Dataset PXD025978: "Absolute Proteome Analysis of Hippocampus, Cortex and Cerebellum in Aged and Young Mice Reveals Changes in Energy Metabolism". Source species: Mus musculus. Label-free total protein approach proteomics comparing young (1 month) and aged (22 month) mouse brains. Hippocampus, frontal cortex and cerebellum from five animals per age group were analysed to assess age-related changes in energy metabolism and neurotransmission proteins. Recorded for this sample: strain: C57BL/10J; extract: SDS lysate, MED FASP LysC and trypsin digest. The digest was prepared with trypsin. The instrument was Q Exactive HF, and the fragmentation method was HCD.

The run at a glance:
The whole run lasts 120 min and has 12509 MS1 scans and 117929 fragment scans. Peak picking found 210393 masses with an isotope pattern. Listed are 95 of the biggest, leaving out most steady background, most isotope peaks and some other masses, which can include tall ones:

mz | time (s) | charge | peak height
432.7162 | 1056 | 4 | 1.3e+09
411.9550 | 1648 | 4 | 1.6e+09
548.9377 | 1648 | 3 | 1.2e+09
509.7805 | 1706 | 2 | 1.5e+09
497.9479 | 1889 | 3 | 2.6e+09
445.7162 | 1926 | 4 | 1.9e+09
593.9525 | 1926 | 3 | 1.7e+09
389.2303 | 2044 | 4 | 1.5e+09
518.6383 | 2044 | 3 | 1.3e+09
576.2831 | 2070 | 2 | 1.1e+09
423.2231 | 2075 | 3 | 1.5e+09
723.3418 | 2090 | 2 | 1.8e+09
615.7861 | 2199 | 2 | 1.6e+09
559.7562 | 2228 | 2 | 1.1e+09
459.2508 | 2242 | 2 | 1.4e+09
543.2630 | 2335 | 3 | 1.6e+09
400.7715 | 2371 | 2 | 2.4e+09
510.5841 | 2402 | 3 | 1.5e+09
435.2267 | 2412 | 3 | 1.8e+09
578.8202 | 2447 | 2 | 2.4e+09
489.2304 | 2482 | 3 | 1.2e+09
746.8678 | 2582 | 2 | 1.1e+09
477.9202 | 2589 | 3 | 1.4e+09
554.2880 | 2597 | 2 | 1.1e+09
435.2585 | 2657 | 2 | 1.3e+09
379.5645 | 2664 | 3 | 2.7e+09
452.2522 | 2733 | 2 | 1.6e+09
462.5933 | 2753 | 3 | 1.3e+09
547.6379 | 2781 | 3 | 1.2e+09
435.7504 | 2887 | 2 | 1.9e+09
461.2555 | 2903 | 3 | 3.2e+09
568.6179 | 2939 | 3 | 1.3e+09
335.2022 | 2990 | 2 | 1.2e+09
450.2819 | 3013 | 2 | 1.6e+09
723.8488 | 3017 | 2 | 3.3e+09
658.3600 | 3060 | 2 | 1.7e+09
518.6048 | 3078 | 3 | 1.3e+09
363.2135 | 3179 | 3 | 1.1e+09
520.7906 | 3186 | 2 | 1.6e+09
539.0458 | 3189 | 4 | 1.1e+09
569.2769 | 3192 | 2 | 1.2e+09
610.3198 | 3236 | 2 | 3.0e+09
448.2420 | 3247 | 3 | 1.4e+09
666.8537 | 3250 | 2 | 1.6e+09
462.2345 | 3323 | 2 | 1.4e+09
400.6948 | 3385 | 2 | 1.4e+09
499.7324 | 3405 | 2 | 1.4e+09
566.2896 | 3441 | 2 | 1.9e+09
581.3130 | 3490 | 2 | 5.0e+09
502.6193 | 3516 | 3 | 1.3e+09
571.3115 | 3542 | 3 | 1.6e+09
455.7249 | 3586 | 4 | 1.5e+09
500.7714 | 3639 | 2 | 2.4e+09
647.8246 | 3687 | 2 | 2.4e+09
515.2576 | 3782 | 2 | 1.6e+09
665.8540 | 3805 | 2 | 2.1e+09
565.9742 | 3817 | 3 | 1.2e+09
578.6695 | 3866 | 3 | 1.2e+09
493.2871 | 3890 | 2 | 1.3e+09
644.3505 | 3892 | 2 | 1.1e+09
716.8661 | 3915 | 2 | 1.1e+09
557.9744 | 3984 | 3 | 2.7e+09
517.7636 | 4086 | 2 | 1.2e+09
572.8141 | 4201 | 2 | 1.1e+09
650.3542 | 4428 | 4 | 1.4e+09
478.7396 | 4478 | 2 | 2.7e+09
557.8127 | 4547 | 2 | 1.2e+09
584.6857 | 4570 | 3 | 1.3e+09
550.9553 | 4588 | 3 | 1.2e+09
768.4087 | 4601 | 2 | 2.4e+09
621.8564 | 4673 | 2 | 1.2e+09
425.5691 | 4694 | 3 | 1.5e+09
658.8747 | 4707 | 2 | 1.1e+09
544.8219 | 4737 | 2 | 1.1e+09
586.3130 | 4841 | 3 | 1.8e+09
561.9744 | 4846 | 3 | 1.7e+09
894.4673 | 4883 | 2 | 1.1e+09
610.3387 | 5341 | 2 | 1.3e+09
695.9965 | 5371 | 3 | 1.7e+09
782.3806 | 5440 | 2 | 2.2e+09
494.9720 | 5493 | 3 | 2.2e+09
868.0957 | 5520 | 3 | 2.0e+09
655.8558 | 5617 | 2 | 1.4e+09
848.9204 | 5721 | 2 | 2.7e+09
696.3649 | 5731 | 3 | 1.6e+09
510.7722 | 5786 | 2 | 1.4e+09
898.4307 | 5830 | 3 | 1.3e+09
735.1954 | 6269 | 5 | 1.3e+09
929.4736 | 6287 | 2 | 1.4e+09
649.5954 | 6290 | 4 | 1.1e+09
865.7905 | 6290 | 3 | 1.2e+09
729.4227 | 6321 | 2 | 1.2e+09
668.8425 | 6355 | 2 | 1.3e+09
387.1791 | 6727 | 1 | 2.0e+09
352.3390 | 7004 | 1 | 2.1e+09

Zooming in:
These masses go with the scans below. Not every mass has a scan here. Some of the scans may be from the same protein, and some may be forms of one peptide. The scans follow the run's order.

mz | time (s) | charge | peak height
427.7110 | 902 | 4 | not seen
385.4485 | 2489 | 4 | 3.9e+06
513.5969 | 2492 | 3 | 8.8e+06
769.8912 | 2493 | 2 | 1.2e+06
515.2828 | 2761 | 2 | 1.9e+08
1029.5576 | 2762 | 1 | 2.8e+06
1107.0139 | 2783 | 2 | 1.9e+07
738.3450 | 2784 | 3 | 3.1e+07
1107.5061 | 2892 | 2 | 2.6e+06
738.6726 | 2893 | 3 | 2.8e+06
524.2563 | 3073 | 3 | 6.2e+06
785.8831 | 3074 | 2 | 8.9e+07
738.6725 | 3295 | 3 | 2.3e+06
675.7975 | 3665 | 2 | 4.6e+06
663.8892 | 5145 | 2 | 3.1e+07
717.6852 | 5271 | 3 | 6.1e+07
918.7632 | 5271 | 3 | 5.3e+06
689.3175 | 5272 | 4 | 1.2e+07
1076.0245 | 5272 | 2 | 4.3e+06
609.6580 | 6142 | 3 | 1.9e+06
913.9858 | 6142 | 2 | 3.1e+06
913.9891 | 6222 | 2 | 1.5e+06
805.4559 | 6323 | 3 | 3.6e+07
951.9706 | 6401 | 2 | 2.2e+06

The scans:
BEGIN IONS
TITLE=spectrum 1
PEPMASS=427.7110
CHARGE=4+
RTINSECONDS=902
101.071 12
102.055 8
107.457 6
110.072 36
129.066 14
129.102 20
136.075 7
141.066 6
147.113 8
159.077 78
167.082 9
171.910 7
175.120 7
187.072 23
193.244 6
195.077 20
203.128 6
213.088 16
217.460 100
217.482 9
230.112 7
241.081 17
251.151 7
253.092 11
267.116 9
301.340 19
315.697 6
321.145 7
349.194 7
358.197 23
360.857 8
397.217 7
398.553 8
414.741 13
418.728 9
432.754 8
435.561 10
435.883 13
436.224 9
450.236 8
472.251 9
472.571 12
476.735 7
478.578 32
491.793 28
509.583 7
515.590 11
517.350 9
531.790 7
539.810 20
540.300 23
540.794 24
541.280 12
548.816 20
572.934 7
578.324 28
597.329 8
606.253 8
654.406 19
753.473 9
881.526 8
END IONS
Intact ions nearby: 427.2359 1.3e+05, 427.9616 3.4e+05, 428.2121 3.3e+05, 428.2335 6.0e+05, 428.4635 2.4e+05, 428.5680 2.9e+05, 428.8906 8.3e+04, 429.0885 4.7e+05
Candidates: none found

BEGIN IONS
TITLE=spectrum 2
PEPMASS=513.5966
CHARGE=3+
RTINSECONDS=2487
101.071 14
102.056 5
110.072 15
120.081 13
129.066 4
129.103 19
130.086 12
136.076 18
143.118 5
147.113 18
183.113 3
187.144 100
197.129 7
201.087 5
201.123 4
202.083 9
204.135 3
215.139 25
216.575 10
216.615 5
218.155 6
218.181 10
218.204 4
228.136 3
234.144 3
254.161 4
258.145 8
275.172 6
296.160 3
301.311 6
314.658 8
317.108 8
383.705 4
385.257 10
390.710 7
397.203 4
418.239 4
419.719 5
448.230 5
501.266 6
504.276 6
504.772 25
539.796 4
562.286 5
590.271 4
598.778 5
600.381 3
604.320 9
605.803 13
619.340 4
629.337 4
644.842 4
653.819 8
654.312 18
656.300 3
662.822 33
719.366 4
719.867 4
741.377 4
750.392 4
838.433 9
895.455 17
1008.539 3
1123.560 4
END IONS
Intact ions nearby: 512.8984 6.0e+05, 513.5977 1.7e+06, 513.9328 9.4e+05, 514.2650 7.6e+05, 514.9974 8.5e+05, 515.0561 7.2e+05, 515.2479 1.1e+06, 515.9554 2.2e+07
Candidates: {"TLNSDLGPHWRDK": "very strong"}
Assigned peaks:
H immonium 110.072
y1-18 129.103
y1-17 130.086
y1 147.113
a2 187.144
b2-18 197.129
internal NS 202.083
b2 215.139
internal LN 228.136
internal NSD 317.108
y3 418.239
y6^2+ 419.719
y7^2+ 448.230
y8^2+ 504.772
y9^2+ 562.286
y4 604.320
y10^2+ 605.803
y11-18^2+ 653.819
y11-17^2+ 654.312
y11^2+ 662.822
y12^2+ 719.366
y12^2+ 13C 719.867
y5 741.377
y6 838.433
y7 895.455
y8 1008.539
y9 1123.560

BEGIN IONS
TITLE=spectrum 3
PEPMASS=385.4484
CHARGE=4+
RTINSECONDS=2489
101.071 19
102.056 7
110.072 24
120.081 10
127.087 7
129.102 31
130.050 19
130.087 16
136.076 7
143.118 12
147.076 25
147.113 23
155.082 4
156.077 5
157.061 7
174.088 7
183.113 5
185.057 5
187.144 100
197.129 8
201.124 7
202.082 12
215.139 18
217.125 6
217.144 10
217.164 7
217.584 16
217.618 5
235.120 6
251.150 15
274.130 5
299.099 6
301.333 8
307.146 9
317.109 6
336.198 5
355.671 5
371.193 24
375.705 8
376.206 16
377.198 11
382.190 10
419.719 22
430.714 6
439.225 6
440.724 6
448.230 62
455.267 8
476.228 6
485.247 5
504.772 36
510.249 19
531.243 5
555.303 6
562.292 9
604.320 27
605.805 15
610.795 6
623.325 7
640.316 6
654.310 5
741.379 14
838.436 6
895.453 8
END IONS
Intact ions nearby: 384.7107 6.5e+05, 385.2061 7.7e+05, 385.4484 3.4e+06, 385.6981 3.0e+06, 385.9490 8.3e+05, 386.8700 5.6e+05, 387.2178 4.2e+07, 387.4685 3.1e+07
The same neutral mass as scan 2, in a different charge state and at about the same time. Shared peaks include scan 2's y5, y6, y6^2+, y7, y7^2+, y8^2+, y9^2+ and y10^2+.
Candidates: {"TLNSDLGPHWRDK": "very strong"}
Assigned peaks:
H immonium 110.072
internal GP-28 127.087
y1-18 129.102
y1-17 130.087
y1 147.113
internal GP 155.082
internal NS-28 174.088
a2 187.144
b2-18 197.129
internal NS 202.082
b2 215.139
internal PH 235.120
internal NSD-18 299.099
internal NSD 317.109
y5^2+ 371.193
y6^2+ 419.719
y7-18^2+ 439.225
y7^2+ 448.230
y8^2+ 504.772
b5 531.243
y9^2+ 562.292
y4 604.320
y10^2+ 605.805
y11-17^2+ 654.310
y5 741.379
y6 838.436
y7 895.453

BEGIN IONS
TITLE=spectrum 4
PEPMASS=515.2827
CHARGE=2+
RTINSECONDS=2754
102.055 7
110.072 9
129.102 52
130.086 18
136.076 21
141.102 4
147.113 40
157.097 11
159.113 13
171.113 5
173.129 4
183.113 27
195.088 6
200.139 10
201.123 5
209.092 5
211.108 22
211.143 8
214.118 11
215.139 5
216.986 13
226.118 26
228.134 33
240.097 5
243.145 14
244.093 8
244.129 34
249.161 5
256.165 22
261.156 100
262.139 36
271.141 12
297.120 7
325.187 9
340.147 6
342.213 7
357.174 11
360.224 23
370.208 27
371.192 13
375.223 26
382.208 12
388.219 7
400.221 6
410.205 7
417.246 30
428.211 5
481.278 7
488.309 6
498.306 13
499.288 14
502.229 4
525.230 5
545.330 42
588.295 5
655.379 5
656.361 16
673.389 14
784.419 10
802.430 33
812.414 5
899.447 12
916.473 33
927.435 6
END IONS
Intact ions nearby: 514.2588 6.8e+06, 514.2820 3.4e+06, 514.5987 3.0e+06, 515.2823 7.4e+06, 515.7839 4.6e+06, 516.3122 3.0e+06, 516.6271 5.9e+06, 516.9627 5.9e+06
Candidates: {"LNEQGLLDK": "very strong"}
Assigned peaks:
E immonium 102.055
y1-18 129.102
y1-17 130.086
y1 147.113
internal GL 171.113
a2 200.139
b2-17 211.108
b2 228.134
internal NE 244.093
y2-18 244.129
y2 262.139
b3-17 340.147
b3 357.174
y3 375.223
internal EQGL 428.211
y4 488.309
b5-17 525.230
y5 545.330
y6-18 655.379
y6-17 656.361
y6 673.389
y7-18 784.419
y7 802.430
y8-17 899.447
y8 916.473

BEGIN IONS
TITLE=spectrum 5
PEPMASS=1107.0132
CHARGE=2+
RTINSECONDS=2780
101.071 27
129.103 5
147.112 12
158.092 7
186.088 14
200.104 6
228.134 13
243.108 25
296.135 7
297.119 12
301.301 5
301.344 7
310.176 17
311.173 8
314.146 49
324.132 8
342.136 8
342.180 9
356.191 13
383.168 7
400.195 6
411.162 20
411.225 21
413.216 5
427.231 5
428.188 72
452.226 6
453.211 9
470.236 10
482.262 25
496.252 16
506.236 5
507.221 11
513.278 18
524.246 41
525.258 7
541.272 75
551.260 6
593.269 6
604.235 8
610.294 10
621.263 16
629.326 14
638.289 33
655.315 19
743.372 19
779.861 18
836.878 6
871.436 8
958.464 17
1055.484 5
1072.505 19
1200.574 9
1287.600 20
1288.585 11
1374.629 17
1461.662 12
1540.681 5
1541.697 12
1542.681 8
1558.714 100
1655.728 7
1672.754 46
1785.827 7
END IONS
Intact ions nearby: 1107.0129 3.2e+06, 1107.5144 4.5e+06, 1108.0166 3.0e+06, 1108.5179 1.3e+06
Candidates: {"NAQNINPSSSQNSQNFATYK": "very strong"}
Assigned peaks:
Q immonium 101.071
y1-18 129.103
y1 147.112
a2 158.092
b2 186.088
internal AQ 200.104
internal NI 228.134
internal QN 243.108
b3-18 296.135
b3-17 297.119
y2 310.176
b3 314.146
internal QNI 356.191
a4 400.195
b4-17 411.162
y3 411.225
internal AQNI 427.231
b4 428.188
internal QNIN 470.236
y4 482.262
a5 513.278
b5-17 524.246
b5 541.272
y5 629.326
b6-17 638.289
b6 655.315
y6 743.372
y14^2+ 779.861
y15^2+ 836.878
y7 871.436
y8 958.464
y9-17 1055.484
y9 1072.505
y10 1200.574
y11 1287.600
y12 1374.629
y13 1461.662
y14-17 1541.697
y14 1558.714
y15-17 1655.728
y15 1672.754
y16 1785.827

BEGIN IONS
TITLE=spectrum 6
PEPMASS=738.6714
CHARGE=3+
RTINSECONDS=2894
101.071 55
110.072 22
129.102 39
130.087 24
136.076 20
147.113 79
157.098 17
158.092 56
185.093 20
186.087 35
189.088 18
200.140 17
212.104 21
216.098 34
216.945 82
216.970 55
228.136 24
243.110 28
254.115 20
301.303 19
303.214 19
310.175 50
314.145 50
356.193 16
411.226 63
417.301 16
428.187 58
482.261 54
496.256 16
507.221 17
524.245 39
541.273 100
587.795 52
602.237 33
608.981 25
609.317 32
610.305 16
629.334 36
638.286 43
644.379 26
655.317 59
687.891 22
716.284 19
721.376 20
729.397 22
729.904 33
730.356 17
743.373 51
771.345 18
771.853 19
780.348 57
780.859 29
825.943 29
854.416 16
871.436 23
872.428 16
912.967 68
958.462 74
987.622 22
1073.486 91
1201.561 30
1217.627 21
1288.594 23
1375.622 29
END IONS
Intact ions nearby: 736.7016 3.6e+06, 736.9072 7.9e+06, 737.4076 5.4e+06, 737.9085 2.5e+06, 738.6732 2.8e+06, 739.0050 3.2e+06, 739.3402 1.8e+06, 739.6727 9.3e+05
Compared with scan 5, this peptide measures about 0.98 Da heavier. The peaks in common include that scan's y1, y2, y3, y4, y5, y6, y7 and y8. Moved by the same mass, divided by the ion's charge: that scan's y9 to 1073.486, y10 to 1201.561, y11 to 1288.594, y12 to 1375.622, y14^2+ to 780.348.
Candidates: {"NAQNINPSSSQN[+0.9840]SQNFATYK": "very strong"}
Assigned peaks:
Q immonium 101.071
y1-18 129.102
y1-17 130.087
Y immonium 136.076
y1 147.113
internal PS-28 157.098
a2 158.092
internal PS 185.093
b2 186.087
internal NI-28 200.140
internal NP 212.104
internal SQ 216.098
internal NI 228.136
internal QN 243.110
y2 310.175
b3 314.145
internal QNI 356.193
y3 411.226
b4 428.187
y4 482.261
b5-17 524.245
b5 541.273
internal PSSSQN[+0.9840] 602.237
y5 629.334
b6-17 638.286
b6 655.317
y6 743.373
y14-18^2+ 771.345
y14-17^2+ 771.853
y14^2+ 780.348
y7-17 854.416
y7 871.436
y8 958.462
y9 1073.486
y10 1201.561
y11 1288.594
y12 1375.622

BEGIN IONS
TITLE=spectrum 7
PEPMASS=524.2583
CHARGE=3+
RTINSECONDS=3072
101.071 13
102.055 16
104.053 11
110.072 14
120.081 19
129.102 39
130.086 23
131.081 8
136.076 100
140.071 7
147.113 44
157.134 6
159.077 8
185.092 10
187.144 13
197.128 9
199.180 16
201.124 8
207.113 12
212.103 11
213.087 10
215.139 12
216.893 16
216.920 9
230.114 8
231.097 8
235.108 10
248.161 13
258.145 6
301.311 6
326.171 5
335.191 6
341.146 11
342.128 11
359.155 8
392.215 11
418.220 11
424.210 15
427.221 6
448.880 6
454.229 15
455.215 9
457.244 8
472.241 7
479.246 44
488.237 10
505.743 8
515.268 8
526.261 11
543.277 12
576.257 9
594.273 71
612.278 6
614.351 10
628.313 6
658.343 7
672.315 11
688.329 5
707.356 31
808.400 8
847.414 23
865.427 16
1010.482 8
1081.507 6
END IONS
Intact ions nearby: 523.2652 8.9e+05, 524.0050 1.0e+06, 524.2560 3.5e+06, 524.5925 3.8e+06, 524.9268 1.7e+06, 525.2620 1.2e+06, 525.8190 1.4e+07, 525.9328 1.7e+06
Candidates: {"QTEIAYGTLDSGSTK": "very strong"}
Assigned peaks:
a1 101.071
E immonium 102.055
y1-18 129.102
y1-17 130.086
internal GT-28 131.081
Y immonium 136.076
y1 147.113
internal GT 159.077
internal TL-28 187.144
internal TL-18 197.128
internal AY-28 207.113
b2-18 212.103
b2-17 213.087
internal TL 215.139
b2 230.114
internal TE 231.097
internal AY 235.108
y2 248.161
y3 335.191
b3-18 341.146
b3-17 342.128
b3 359.155
y4 392.215
y9-18^2+ 424.210
b4-18 454.229
b4-17 455.215
b4 472.241
y5 479.246
y10-18^2+ 505.743
b5 543.277
y6-18 576.257
y6 594.273
b6-18 688.329
y7 707.356
y8 808.400
y9-18 847.414
y9 865.427
y10-18 1010.482
y11-18 1081.507

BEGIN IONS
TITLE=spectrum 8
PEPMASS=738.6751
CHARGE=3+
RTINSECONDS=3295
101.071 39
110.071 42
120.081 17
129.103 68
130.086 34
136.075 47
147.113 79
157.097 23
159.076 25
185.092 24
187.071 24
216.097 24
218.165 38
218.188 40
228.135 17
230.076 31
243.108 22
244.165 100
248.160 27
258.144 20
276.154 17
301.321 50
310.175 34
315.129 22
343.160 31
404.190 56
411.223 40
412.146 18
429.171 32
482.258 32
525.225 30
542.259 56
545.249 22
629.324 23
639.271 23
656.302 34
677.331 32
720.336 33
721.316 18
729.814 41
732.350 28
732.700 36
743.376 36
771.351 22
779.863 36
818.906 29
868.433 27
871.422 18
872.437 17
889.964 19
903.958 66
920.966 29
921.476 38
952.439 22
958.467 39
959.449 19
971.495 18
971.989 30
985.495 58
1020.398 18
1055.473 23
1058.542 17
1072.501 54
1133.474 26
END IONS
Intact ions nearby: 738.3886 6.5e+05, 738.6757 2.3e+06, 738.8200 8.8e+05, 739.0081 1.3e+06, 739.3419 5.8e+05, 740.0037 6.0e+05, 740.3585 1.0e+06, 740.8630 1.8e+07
The same precursor as scan 6, but 7 min later. A modification may sit on another residue here, which would move the fragments between the two sites. Shared peaks include scan 6's y1, y2, y3, y4, y5, y6, y7 and y8.
Candidates: {"N[+0.9840]AQNINPSSSQNSQNFATYK": "strong"}
Assigned peaks:
Q immonium 101.071
F immonium 120.081
y1-18 129.103
y1-17 130.086
Y immonium 136.075
y1 147.113
a2 159.076
b2 187.071
y2 310.175
b3 315.129
y3 411.223
b4-17 412.146
b4 429.171
y4 482.258
b5-17 525.225
b5 542.259
y5 629.324
b6-17 639.271
b6 656.302
y6 743.376
y14-17^2+ 771.351
y14^2+ 779.863
y7 871.422
y8 958.467
y9-17 1055.473
y9 1072.501

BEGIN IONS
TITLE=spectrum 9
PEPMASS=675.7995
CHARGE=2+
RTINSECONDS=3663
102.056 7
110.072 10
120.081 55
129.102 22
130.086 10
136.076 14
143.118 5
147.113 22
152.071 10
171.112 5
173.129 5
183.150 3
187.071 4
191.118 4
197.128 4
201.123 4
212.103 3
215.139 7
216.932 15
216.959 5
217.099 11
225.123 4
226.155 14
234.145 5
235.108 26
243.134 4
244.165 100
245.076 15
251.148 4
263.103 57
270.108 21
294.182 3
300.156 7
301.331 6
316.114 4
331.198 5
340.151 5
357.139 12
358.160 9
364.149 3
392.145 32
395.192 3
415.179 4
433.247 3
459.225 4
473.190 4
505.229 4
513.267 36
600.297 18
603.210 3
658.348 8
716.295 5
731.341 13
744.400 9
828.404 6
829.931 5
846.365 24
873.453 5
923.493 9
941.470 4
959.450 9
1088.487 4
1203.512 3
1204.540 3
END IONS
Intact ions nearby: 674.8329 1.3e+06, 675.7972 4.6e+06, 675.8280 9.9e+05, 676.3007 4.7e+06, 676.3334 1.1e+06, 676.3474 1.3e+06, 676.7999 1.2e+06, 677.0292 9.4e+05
Candidates: {"FDELDMSPGDPK": "very strong"}
Assigned peaks:
E immonium 102.056
F immonium 120.081
y1-18 129.102
y1-17 130.086
y1 147.113
internal EL-28 215.139
internal EL-18 225.123
y2-18 226.155
a2 235.108
internal EL 243.134
y2 244.165
internal DE 245.076
b2 263.103
internal PGD 270.108
internal DEL-18 340.151
internal SPGD 357.139
internal DEL 358.160
a3 364.149
b3 392.145
internal DELD 473.190
b4 505.229
y5 513.267
y6 600.297
y7 731.341
y8 846.365
y9 959.450
y10 1088.487
y11 1203.512

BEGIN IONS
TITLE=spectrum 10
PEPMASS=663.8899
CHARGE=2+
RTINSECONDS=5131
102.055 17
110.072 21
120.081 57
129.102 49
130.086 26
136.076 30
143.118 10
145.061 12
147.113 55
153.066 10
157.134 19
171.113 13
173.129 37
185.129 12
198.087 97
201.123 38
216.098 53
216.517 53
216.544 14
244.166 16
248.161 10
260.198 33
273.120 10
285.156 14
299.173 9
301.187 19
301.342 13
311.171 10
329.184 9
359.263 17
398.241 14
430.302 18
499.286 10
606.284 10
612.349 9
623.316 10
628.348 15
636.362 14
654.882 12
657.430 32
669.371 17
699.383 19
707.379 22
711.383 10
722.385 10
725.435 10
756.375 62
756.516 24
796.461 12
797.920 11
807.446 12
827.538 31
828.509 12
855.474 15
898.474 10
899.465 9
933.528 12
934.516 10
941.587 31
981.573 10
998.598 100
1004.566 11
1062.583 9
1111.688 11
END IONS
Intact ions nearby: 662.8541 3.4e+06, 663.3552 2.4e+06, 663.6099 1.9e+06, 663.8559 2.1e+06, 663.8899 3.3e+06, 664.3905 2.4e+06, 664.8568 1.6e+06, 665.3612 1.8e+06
Candidates: {"GSALGNAVNLAVLK": "very strong"}
Assigned peaks:
y1-18 129.102
y1-17 130.086
b2 145.061
y1 147.113
b3-18 198.087
b3 216.098
y2 260.198
internal LGN 285.156
internal NLA 299.173
a4 301.187
b4-18 311.171
b4 329.184
y3 359.263
internal AVNL 398.241
y4 430.302
precursor-18^2+ 654.882
y6 657.430
y8 827.538
y9 941.587
y10-17 981.573
y10 998.598
y11 1111.688

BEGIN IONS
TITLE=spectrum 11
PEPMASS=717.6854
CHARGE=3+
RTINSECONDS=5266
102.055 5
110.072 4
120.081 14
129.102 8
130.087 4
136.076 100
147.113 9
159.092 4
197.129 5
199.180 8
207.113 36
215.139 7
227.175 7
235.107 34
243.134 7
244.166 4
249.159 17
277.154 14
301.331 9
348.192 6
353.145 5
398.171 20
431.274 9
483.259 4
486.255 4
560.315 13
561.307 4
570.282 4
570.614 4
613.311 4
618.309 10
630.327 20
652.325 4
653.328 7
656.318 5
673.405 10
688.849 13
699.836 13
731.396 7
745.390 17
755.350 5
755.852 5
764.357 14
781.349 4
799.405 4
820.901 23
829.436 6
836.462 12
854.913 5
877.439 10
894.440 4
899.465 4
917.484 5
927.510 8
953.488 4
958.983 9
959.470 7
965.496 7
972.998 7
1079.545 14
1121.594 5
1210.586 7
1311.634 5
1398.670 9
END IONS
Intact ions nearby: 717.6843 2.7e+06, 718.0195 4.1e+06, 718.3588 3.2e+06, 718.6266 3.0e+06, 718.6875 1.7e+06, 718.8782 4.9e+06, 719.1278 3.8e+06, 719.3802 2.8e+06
Candidates: {"YAYLLESTMNEYIEQRK": "very strong"}
Assigned peaks:
E immonium 102.055
y1-18 129.102
y1-17 130.087
Y immonium 136.076
y1 147.113
internal LL-28 199.180
a2 207.113
internal LE-28 215.139
internal LL 227.175
b2 235.107
internal LE 243.134
internal YL-28 249.159
internal YL 277.154
internal AYL 348.192
b3 398.171
y3 431.274
y7^2+ 483.259
y4 560.315
y10^2+ 656.318
y5 673.405
y11^2+ 699.836
y12-18^2+ 755.350
y12-17^2+ 755.852
y12^2+ 764.357
y13^2+ 820.901
y6 836.462
y14^2+ 877.439
y15^2+ 958.983
y7 965.496
y8 1079.545
y9 1210.586
y10 1311.634
y11 1398.670

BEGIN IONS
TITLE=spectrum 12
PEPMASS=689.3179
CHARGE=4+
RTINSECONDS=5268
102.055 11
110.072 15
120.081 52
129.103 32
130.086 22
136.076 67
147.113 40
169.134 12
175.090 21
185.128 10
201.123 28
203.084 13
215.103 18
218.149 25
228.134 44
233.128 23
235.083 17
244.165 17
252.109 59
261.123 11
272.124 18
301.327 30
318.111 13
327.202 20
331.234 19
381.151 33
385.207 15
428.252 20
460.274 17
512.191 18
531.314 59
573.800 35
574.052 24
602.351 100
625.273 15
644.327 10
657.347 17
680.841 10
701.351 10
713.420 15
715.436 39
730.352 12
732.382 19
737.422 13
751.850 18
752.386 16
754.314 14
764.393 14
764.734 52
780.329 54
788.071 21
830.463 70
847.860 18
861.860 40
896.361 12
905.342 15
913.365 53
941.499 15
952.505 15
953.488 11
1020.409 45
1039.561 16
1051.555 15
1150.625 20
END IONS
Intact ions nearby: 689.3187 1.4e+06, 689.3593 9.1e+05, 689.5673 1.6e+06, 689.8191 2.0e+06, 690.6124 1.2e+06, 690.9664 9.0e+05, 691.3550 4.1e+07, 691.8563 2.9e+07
Candidates: {"NHEMLEGNERYEGYCVDLAAEIAK": "very strong"}
Assigned peaks:
E immonium 102.055
H immonium 110.072
y1-18 129.103
y1-17 130.086
Y immonium 136.076
y1 147.113
internal CV-28 175.090
internal LA 185.128
y2-17 201.123
internal CV 203.084
internal VD 215.103
y2 218.149
b2-17 235.083
b2 252.109
internal AAE 272.124
internal CVD 318.111
y3 331.234
b3 381.151
internal LAAE 385.207
y4 460.274
b4 512.191
y5 531.314
y6 602.351
b5 625.273
y7 715.436
b6 754.314
b13^2+ 780.329
y8 830.463
b14^2+ 861.860
b15^2+ 913.365
b17^2+ 1020.409

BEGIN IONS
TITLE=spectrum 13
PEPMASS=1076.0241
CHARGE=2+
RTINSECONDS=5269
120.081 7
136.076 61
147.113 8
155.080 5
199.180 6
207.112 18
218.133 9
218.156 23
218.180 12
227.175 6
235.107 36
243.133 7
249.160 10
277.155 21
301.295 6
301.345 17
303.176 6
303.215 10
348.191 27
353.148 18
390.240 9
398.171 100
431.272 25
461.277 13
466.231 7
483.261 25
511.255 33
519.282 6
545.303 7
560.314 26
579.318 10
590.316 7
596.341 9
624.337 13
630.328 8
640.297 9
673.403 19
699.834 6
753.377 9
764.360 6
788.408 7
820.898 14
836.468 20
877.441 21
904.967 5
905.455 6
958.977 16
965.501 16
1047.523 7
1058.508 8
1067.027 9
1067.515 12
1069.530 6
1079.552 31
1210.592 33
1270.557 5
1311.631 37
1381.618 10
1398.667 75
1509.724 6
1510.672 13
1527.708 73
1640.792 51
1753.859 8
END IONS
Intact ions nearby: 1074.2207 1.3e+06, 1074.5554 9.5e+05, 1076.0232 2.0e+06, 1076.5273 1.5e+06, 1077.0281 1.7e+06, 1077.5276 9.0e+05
Same neutral mass as scan 11, in a different charge state and at about the same time. The peaks in common include that scan's y9, y10, y11, y11^2+, y12^2+, y13^2+, y14^2+ and y15^2+.
Candidates: {"YAYLLESTMNEYIEQRK": "very strong"}
Assigned peaks:
Y immonium 136.076
y1 147.113
internal LL-28 199.180
a2 207.112
internal LL 227.175
b2 235.107
internal LE 243.133
internal YL-28 249.160
internal YL 277.155
y2 303.215
internal AYL 348.191
internal YLL 390.240
b3 398.171
y3 431.272
internal AYLL 461.277
a4 483.261
b4 511.255
internal YLLE 519.282
y4 560.314
a5 596.341
b5 624.337
y5 673.403
y11^2+ 699.834
b6 753.377
y12^2+ 764.360
y13^2+ 820.898
y6 836.468
y14^2+ 877.441
y15^2+ 958.977
y7 965.501
precursor-18^2+ 1067.027
precursor-17^2+ 1067.515
y8 1079.552
y9 1210.592
y10 1311.631
y11-17 1381.618
y11 1398.667
y12-17 1510.672
y12 1527.708
y13 1640.792
y14 1753.859

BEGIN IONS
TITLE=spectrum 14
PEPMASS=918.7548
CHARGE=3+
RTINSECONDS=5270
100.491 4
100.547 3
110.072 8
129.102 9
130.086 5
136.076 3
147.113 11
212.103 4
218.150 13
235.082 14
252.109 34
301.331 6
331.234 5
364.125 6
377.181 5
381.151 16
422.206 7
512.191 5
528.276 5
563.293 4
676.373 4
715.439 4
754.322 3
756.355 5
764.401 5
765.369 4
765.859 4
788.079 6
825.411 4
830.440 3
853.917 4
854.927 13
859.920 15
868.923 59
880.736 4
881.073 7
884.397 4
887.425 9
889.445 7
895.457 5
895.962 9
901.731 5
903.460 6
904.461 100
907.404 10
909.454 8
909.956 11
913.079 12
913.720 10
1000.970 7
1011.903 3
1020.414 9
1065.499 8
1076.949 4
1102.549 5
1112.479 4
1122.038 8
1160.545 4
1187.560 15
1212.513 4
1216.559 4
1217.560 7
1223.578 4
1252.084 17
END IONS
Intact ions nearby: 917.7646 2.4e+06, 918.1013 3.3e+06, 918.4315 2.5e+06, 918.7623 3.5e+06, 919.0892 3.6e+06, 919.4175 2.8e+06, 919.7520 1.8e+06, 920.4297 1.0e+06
Same neutral mass as scan 12, in a different charge state and at about the same time. Recurring here: scan 12's b3, b4, b6, b17^2+, y1, y2, y3 and y7.
Candidates: {"NHEMLEGNERYEGYCVDLAAEIAK": "strong"}
Assigned peaks:
H immonium 110.072
y1-18 129.102
y1-17 130.086
Y immonium 136.076
y1 147.113
y2 218.150
b2-17 235.082
b2 252.109
y3 331.234
b3-17 364.125
b3 381.151
b4 512.191
y7 715.439
b6 754.322
y23^3+ 880.736
y23^3+ 13C 881.073
precursor-17^3+ 913.079
y18^2+ 1000.970
b17-17^2+ 1011.903
b17^2+ 1020.414
y19^2+ 1065.499
b18^2+ 1076.949
b19^2+ 1112.479
y20^2+ 1122.038
y21^2+ 1187.560
b21^2+ 1212.513
y22^2+ 1252.084

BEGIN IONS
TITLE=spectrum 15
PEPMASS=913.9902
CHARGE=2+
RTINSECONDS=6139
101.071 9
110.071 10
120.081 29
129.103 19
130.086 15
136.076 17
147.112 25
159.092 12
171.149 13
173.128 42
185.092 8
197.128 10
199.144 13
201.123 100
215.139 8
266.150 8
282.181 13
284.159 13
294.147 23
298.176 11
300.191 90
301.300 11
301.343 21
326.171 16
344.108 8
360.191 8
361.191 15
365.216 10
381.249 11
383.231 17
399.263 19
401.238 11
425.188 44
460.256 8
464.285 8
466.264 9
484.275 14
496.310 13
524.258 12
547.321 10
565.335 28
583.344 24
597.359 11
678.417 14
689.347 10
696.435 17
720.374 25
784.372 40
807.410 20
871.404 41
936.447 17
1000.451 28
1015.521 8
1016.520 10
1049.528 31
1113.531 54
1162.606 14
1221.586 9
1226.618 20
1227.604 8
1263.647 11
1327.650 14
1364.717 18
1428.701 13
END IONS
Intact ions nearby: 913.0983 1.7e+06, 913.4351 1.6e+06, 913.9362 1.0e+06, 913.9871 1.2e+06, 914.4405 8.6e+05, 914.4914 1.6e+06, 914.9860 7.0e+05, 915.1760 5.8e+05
Candidates: {"TVVVTTILESPYVMM[+15.9949]K": "strong"}
Assigned peaks:
y1-18 129.103
y1-17 130.086
Y immonium 136.076
y1 147.112
internal VV-28 171.149
a2 173.128
internal SP 185.092
internal TI-18 197.128
internal VV 199.144
b2 201.123
internal TI 215.139
b3-18 282.181
y2 294.147
b3 300.191
internal PYV 360.191
y3-64 361.191
b4-18 381.249
b4 399.263
internal VVTT 401.238
y3 425.188
y4-64 460.256
y4 524.258
b6-18 583.344
b7-18 696.435
y6-64 720.374
y6 784.372
y7-64 807.410
y7 871.404
y8-64 936.447
y8 1000.451
y9-64 1049.528
y9 1113.531
y10 1226.618
y11 1327.650
y12-64 1364.717
y12 1428.701

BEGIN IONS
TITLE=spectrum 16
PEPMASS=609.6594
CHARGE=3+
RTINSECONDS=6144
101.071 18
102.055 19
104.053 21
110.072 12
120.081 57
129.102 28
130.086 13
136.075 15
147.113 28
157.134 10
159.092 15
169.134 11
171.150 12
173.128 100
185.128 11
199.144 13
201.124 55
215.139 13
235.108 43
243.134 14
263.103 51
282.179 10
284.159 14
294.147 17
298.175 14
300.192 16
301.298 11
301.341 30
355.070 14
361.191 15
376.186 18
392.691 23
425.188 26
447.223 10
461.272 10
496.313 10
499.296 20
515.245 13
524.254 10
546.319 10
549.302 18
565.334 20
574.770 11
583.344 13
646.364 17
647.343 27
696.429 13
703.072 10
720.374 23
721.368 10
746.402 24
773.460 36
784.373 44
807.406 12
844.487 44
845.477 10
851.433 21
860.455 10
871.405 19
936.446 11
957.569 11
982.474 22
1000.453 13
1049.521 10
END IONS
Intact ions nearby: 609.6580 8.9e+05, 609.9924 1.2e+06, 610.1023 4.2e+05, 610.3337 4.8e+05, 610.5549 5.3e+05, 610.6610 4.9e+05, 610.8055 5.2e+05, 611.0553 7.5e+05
The same neutral mass as scan 15, in a different charge state and at about the same time. Shared peaks include scan 15's b3, y1, y2, y3, y4, y6, y7 and y8.
Candidates: {"TVVVTTILESPYVMM[+15.9949]K": "strong", "TVVVTTILESPYVM[+15.9949]MK": "very weak"}
Same sequence; the site is what is uncertain.
Assigned peaks (top candidate):
E immonium 102.055
M immonium 104.053
y1-18 129.102
y1-17 130.086
Y immonium 136.075
y1 147.113
a2 173.128
b2 201.124
b3-18 282.179
y2 294.147
b3 300.192
y3-64 361.191
y6^2+ 392.691
y3 425.188
y4 524.254
b6-18 583.344
b7-18 696.429
y6-64 720.374
y6 784.373
y7-64 807.406
y7 871.405
y8-64 936.446
y8 1000.453
Probably co-isolated: DFLAGGIAAAVSK, 2+, precursor 610.34. Ions: b2 263.103, b3 376.186, b4 447.223, y10 844.487, y11 957.569

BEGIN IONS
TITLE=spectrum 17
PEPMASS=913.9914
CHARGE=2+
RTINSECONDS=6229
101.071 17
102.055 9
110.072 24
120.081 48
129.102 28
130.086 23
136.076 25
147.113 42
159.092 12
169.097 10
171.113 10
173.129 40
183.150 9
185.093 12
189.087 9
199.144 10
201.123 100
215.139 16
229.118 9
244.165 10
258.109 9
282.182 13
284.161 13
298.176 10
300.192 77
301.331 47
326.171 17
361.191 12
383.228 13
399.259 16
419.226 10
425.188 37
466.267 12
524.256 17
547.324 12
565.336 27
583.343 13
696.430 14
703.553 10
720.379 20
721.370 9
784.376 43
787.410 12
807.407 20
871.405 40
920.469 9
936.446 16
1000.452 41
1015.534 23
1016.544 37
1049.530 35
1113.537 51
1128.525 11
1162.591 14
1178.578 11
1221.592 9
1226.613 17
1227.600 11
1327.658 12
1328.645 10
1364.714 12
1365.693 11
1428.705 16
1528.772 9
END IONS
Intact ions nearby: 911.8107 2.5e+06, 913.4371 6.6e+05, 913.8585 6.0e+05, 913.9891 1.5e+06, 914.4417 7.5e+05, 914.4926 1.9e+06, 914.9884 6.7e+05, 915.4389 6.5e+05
The same precursor as scan 15. The peaks in common include scan 15's y4, y6, y7, y8, y9, y10, y11 and y12.
Candidates: {"TVVVTTILESPYVMM[+15.9949]K": "weak", "TVVVTTILESPYVM[+15.9949]MK": "very weak"}
Same sequence; the site is what is uncertain.
Assigned peaks (top candidate):
E immonium 102.055
y1-18 129.102
y1-17 130.086
Y immonium 136.076
y1 147.113
a2 173.129
internal SP 185.093
internal VV 199.144
b2 201.123
internal TI 215.139
b3-18 282.182
b3 300.192
y3-64 361.191
b4 399.259
y3 425.188
y4 524.256
b6-18 583.343
b7-18 696.430
y6-64 720.379
y6 784.376
y7-64 807.407
y7 871.405
y8-64 936.446
y8 1000.452
y9-64 1049.530
y9 1113.537
y10 1226.613
y11 1327.658
y12-64 1364.714
y12 1428.705

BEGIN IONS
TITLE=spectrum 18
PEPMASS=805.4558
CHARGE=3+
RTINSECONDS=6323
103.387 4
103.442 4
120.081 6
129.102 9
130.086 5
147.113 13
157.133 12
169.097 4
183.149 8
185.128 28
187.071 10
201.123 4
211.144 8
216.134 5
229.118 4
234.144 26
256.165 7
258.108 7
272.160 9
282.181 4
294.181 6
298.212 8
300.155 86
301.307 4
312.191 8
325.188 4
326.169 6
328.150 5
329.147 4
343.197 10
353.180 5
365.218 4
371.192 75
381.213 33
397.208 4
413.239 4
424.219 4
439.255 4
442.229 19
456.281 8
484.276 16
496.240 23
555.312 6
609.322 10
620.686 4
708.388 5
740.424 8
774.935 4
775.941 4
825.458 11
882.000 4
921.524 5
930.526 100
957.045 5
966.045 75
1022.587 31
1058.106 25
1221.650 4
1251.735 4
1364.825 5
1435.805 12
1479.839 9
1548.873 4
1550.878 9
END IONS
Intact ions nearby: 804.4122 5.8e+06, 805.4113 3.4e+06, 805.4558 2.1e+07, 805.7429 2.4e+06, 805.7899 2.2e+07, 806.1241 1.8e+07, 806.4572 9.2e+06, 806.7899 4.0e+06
Candidates: {"ADIAIAPLTITLVREEVIDFSK": "very strong"}
Assigned peaks:
F immonium 120.081
y1-18 129.102
y1-17 130.086
y1 147.113
internal IA-28 157.133
internal AP 169.097
internal PL-28 183.149
internal IA 185.128
b2 187.071
internal DI-28 201.123
internal PL 211.144
y2-18 216.134
internal DI 229.118
y2 234.144
internal AIA 256.165
a3 272.160
internal IAP 282.181
internal PLT-18 294.181
internal IAI 298.212
b3 300.155
internal PLT 312.191
a4 343.197
b4-18 353.180
b4 371.192
y3 381.213
internal DIAI 413.239
a5 456.281
b5 484.276
y4 496.240
b6 555.312
y5 609.322
y6 708.388
y13^2+ 774.935
y14^2+ 825.458
y15^2+ 882.000
y16-18^2+ 921.524
y16^2+ 930.526
y17-18^2+ 957.045
y17^2+ 966.045
y18^2+ 1022.587
y19^2+ 1058.106
y10 1221.650
y13 1548.873

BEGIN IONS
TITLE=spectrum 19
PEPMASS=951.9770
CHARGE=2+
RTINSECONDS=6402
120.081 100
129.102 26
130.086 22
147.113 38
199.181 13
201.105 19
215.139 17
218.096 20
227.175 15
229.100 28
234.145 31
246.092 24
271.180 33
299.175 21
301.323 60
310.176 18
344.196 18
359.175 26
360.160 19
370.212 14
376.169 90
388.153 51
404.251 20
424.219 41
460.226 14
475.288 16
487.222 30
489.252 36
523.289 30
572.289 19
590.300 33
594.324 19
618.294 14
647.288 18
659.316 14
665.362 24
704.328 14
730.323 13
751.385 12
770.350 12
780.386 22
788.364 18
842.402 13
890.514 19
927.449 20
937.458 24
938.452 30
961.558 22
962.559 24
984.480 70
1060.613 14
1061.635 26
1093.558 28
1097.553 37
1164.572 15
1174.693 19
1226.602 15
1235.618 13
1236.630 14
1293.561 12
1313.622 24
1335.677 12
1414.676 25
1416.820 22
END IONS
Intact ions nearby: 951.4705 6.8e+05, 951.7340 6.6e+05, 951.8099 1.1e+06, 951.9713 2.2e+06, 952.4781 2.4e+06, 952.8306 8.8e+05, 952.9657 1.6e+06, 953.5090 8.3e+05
Candidates: no confident match

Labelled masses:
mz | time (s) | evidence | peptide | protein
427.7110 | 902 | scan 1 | unassigned | -
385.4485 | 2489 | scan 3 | TLNSDLGPHWRDK | Coq8a
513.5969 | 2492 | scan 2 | TLNSDLGPHWRDK | Coq8a
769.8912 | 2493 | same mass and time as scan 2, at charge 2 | TLNSDLGPHWRDK | Coq8a
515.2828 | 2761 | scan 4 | LNEQGLLDK | Gria2
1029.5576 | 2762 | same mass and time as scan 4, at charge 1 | LNEQGLLDK | Gria2
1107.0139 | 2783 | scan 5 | NAQNINPSSSQNSQNFATYK | Gria2
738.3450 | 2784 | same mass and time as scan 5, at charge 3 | NAQNINPSSSQNSQNFATYK | Gria2
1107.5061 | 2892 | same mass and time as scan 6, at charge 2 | NAQNINPSSSQN[+0.9840]SQNFATYK | Gria2
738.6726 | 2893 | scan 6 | NAQNINPSSSQN[+0.9840]SQNFATYK | Gria2
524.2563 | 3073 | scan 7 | QTEIAYGTLDSGSTK | Gria2 (or a close relative)
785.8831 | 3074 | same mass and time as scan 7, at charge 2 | QTEIAYGTLDSGSTK | Gria2 (or a close relative)
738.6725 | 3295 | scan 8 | N[+0.9840]AQNINPSSSQNSQNFATYK | Gria2
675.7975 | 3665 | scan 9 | FDELDMSPGDPK | Tbc1d10a
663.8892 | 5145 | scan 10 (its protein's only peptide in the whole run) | GSALGNAVNLAVLK | Gria3 (rests on one peptide)
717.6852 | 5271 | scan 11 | YAYLLESTMNEYIEQRK | Gria2 (or a close relative)
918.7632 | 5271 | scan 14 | NHEMLEGNERYEGYCVDLAAEIAK | Gria2
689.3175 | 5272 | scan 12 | NHEMLEGNERYEGYCVDLAAEIAK | Gria2
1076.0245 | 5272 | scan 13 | YAYLLESTMNEYIEQRK | Gria2 (or a close relative)
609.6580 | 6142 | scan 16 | TVVVTTILESPYVMM[+15.9949]K (site uncertain) | Gria2
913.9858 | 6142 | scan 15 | TVVVTTILESPYVMM[+15.9949]K | Gria2
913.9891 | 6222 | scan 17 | TVVVTTILESPYVMM[+15.9949]K (site uncertain) | Gria2
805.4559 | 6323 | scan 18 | ADIAIAPLTITLVREEVIDFSK | Gria2
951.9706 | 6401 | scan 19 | unassigned | -

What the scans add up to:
- Scans 4, 5, 6, 7, 8, 11, 12, 13, 14, 15, 16, 17 and 18: 7 peptides of Glutamate receptor 2 (Gria2, P23819). These scans cover residues 415-430, 432-455, 493-514, 663-677, 721-737, 774-782 and 851-870 of its 883 residues. 2 of the peptides could also come from a close relative.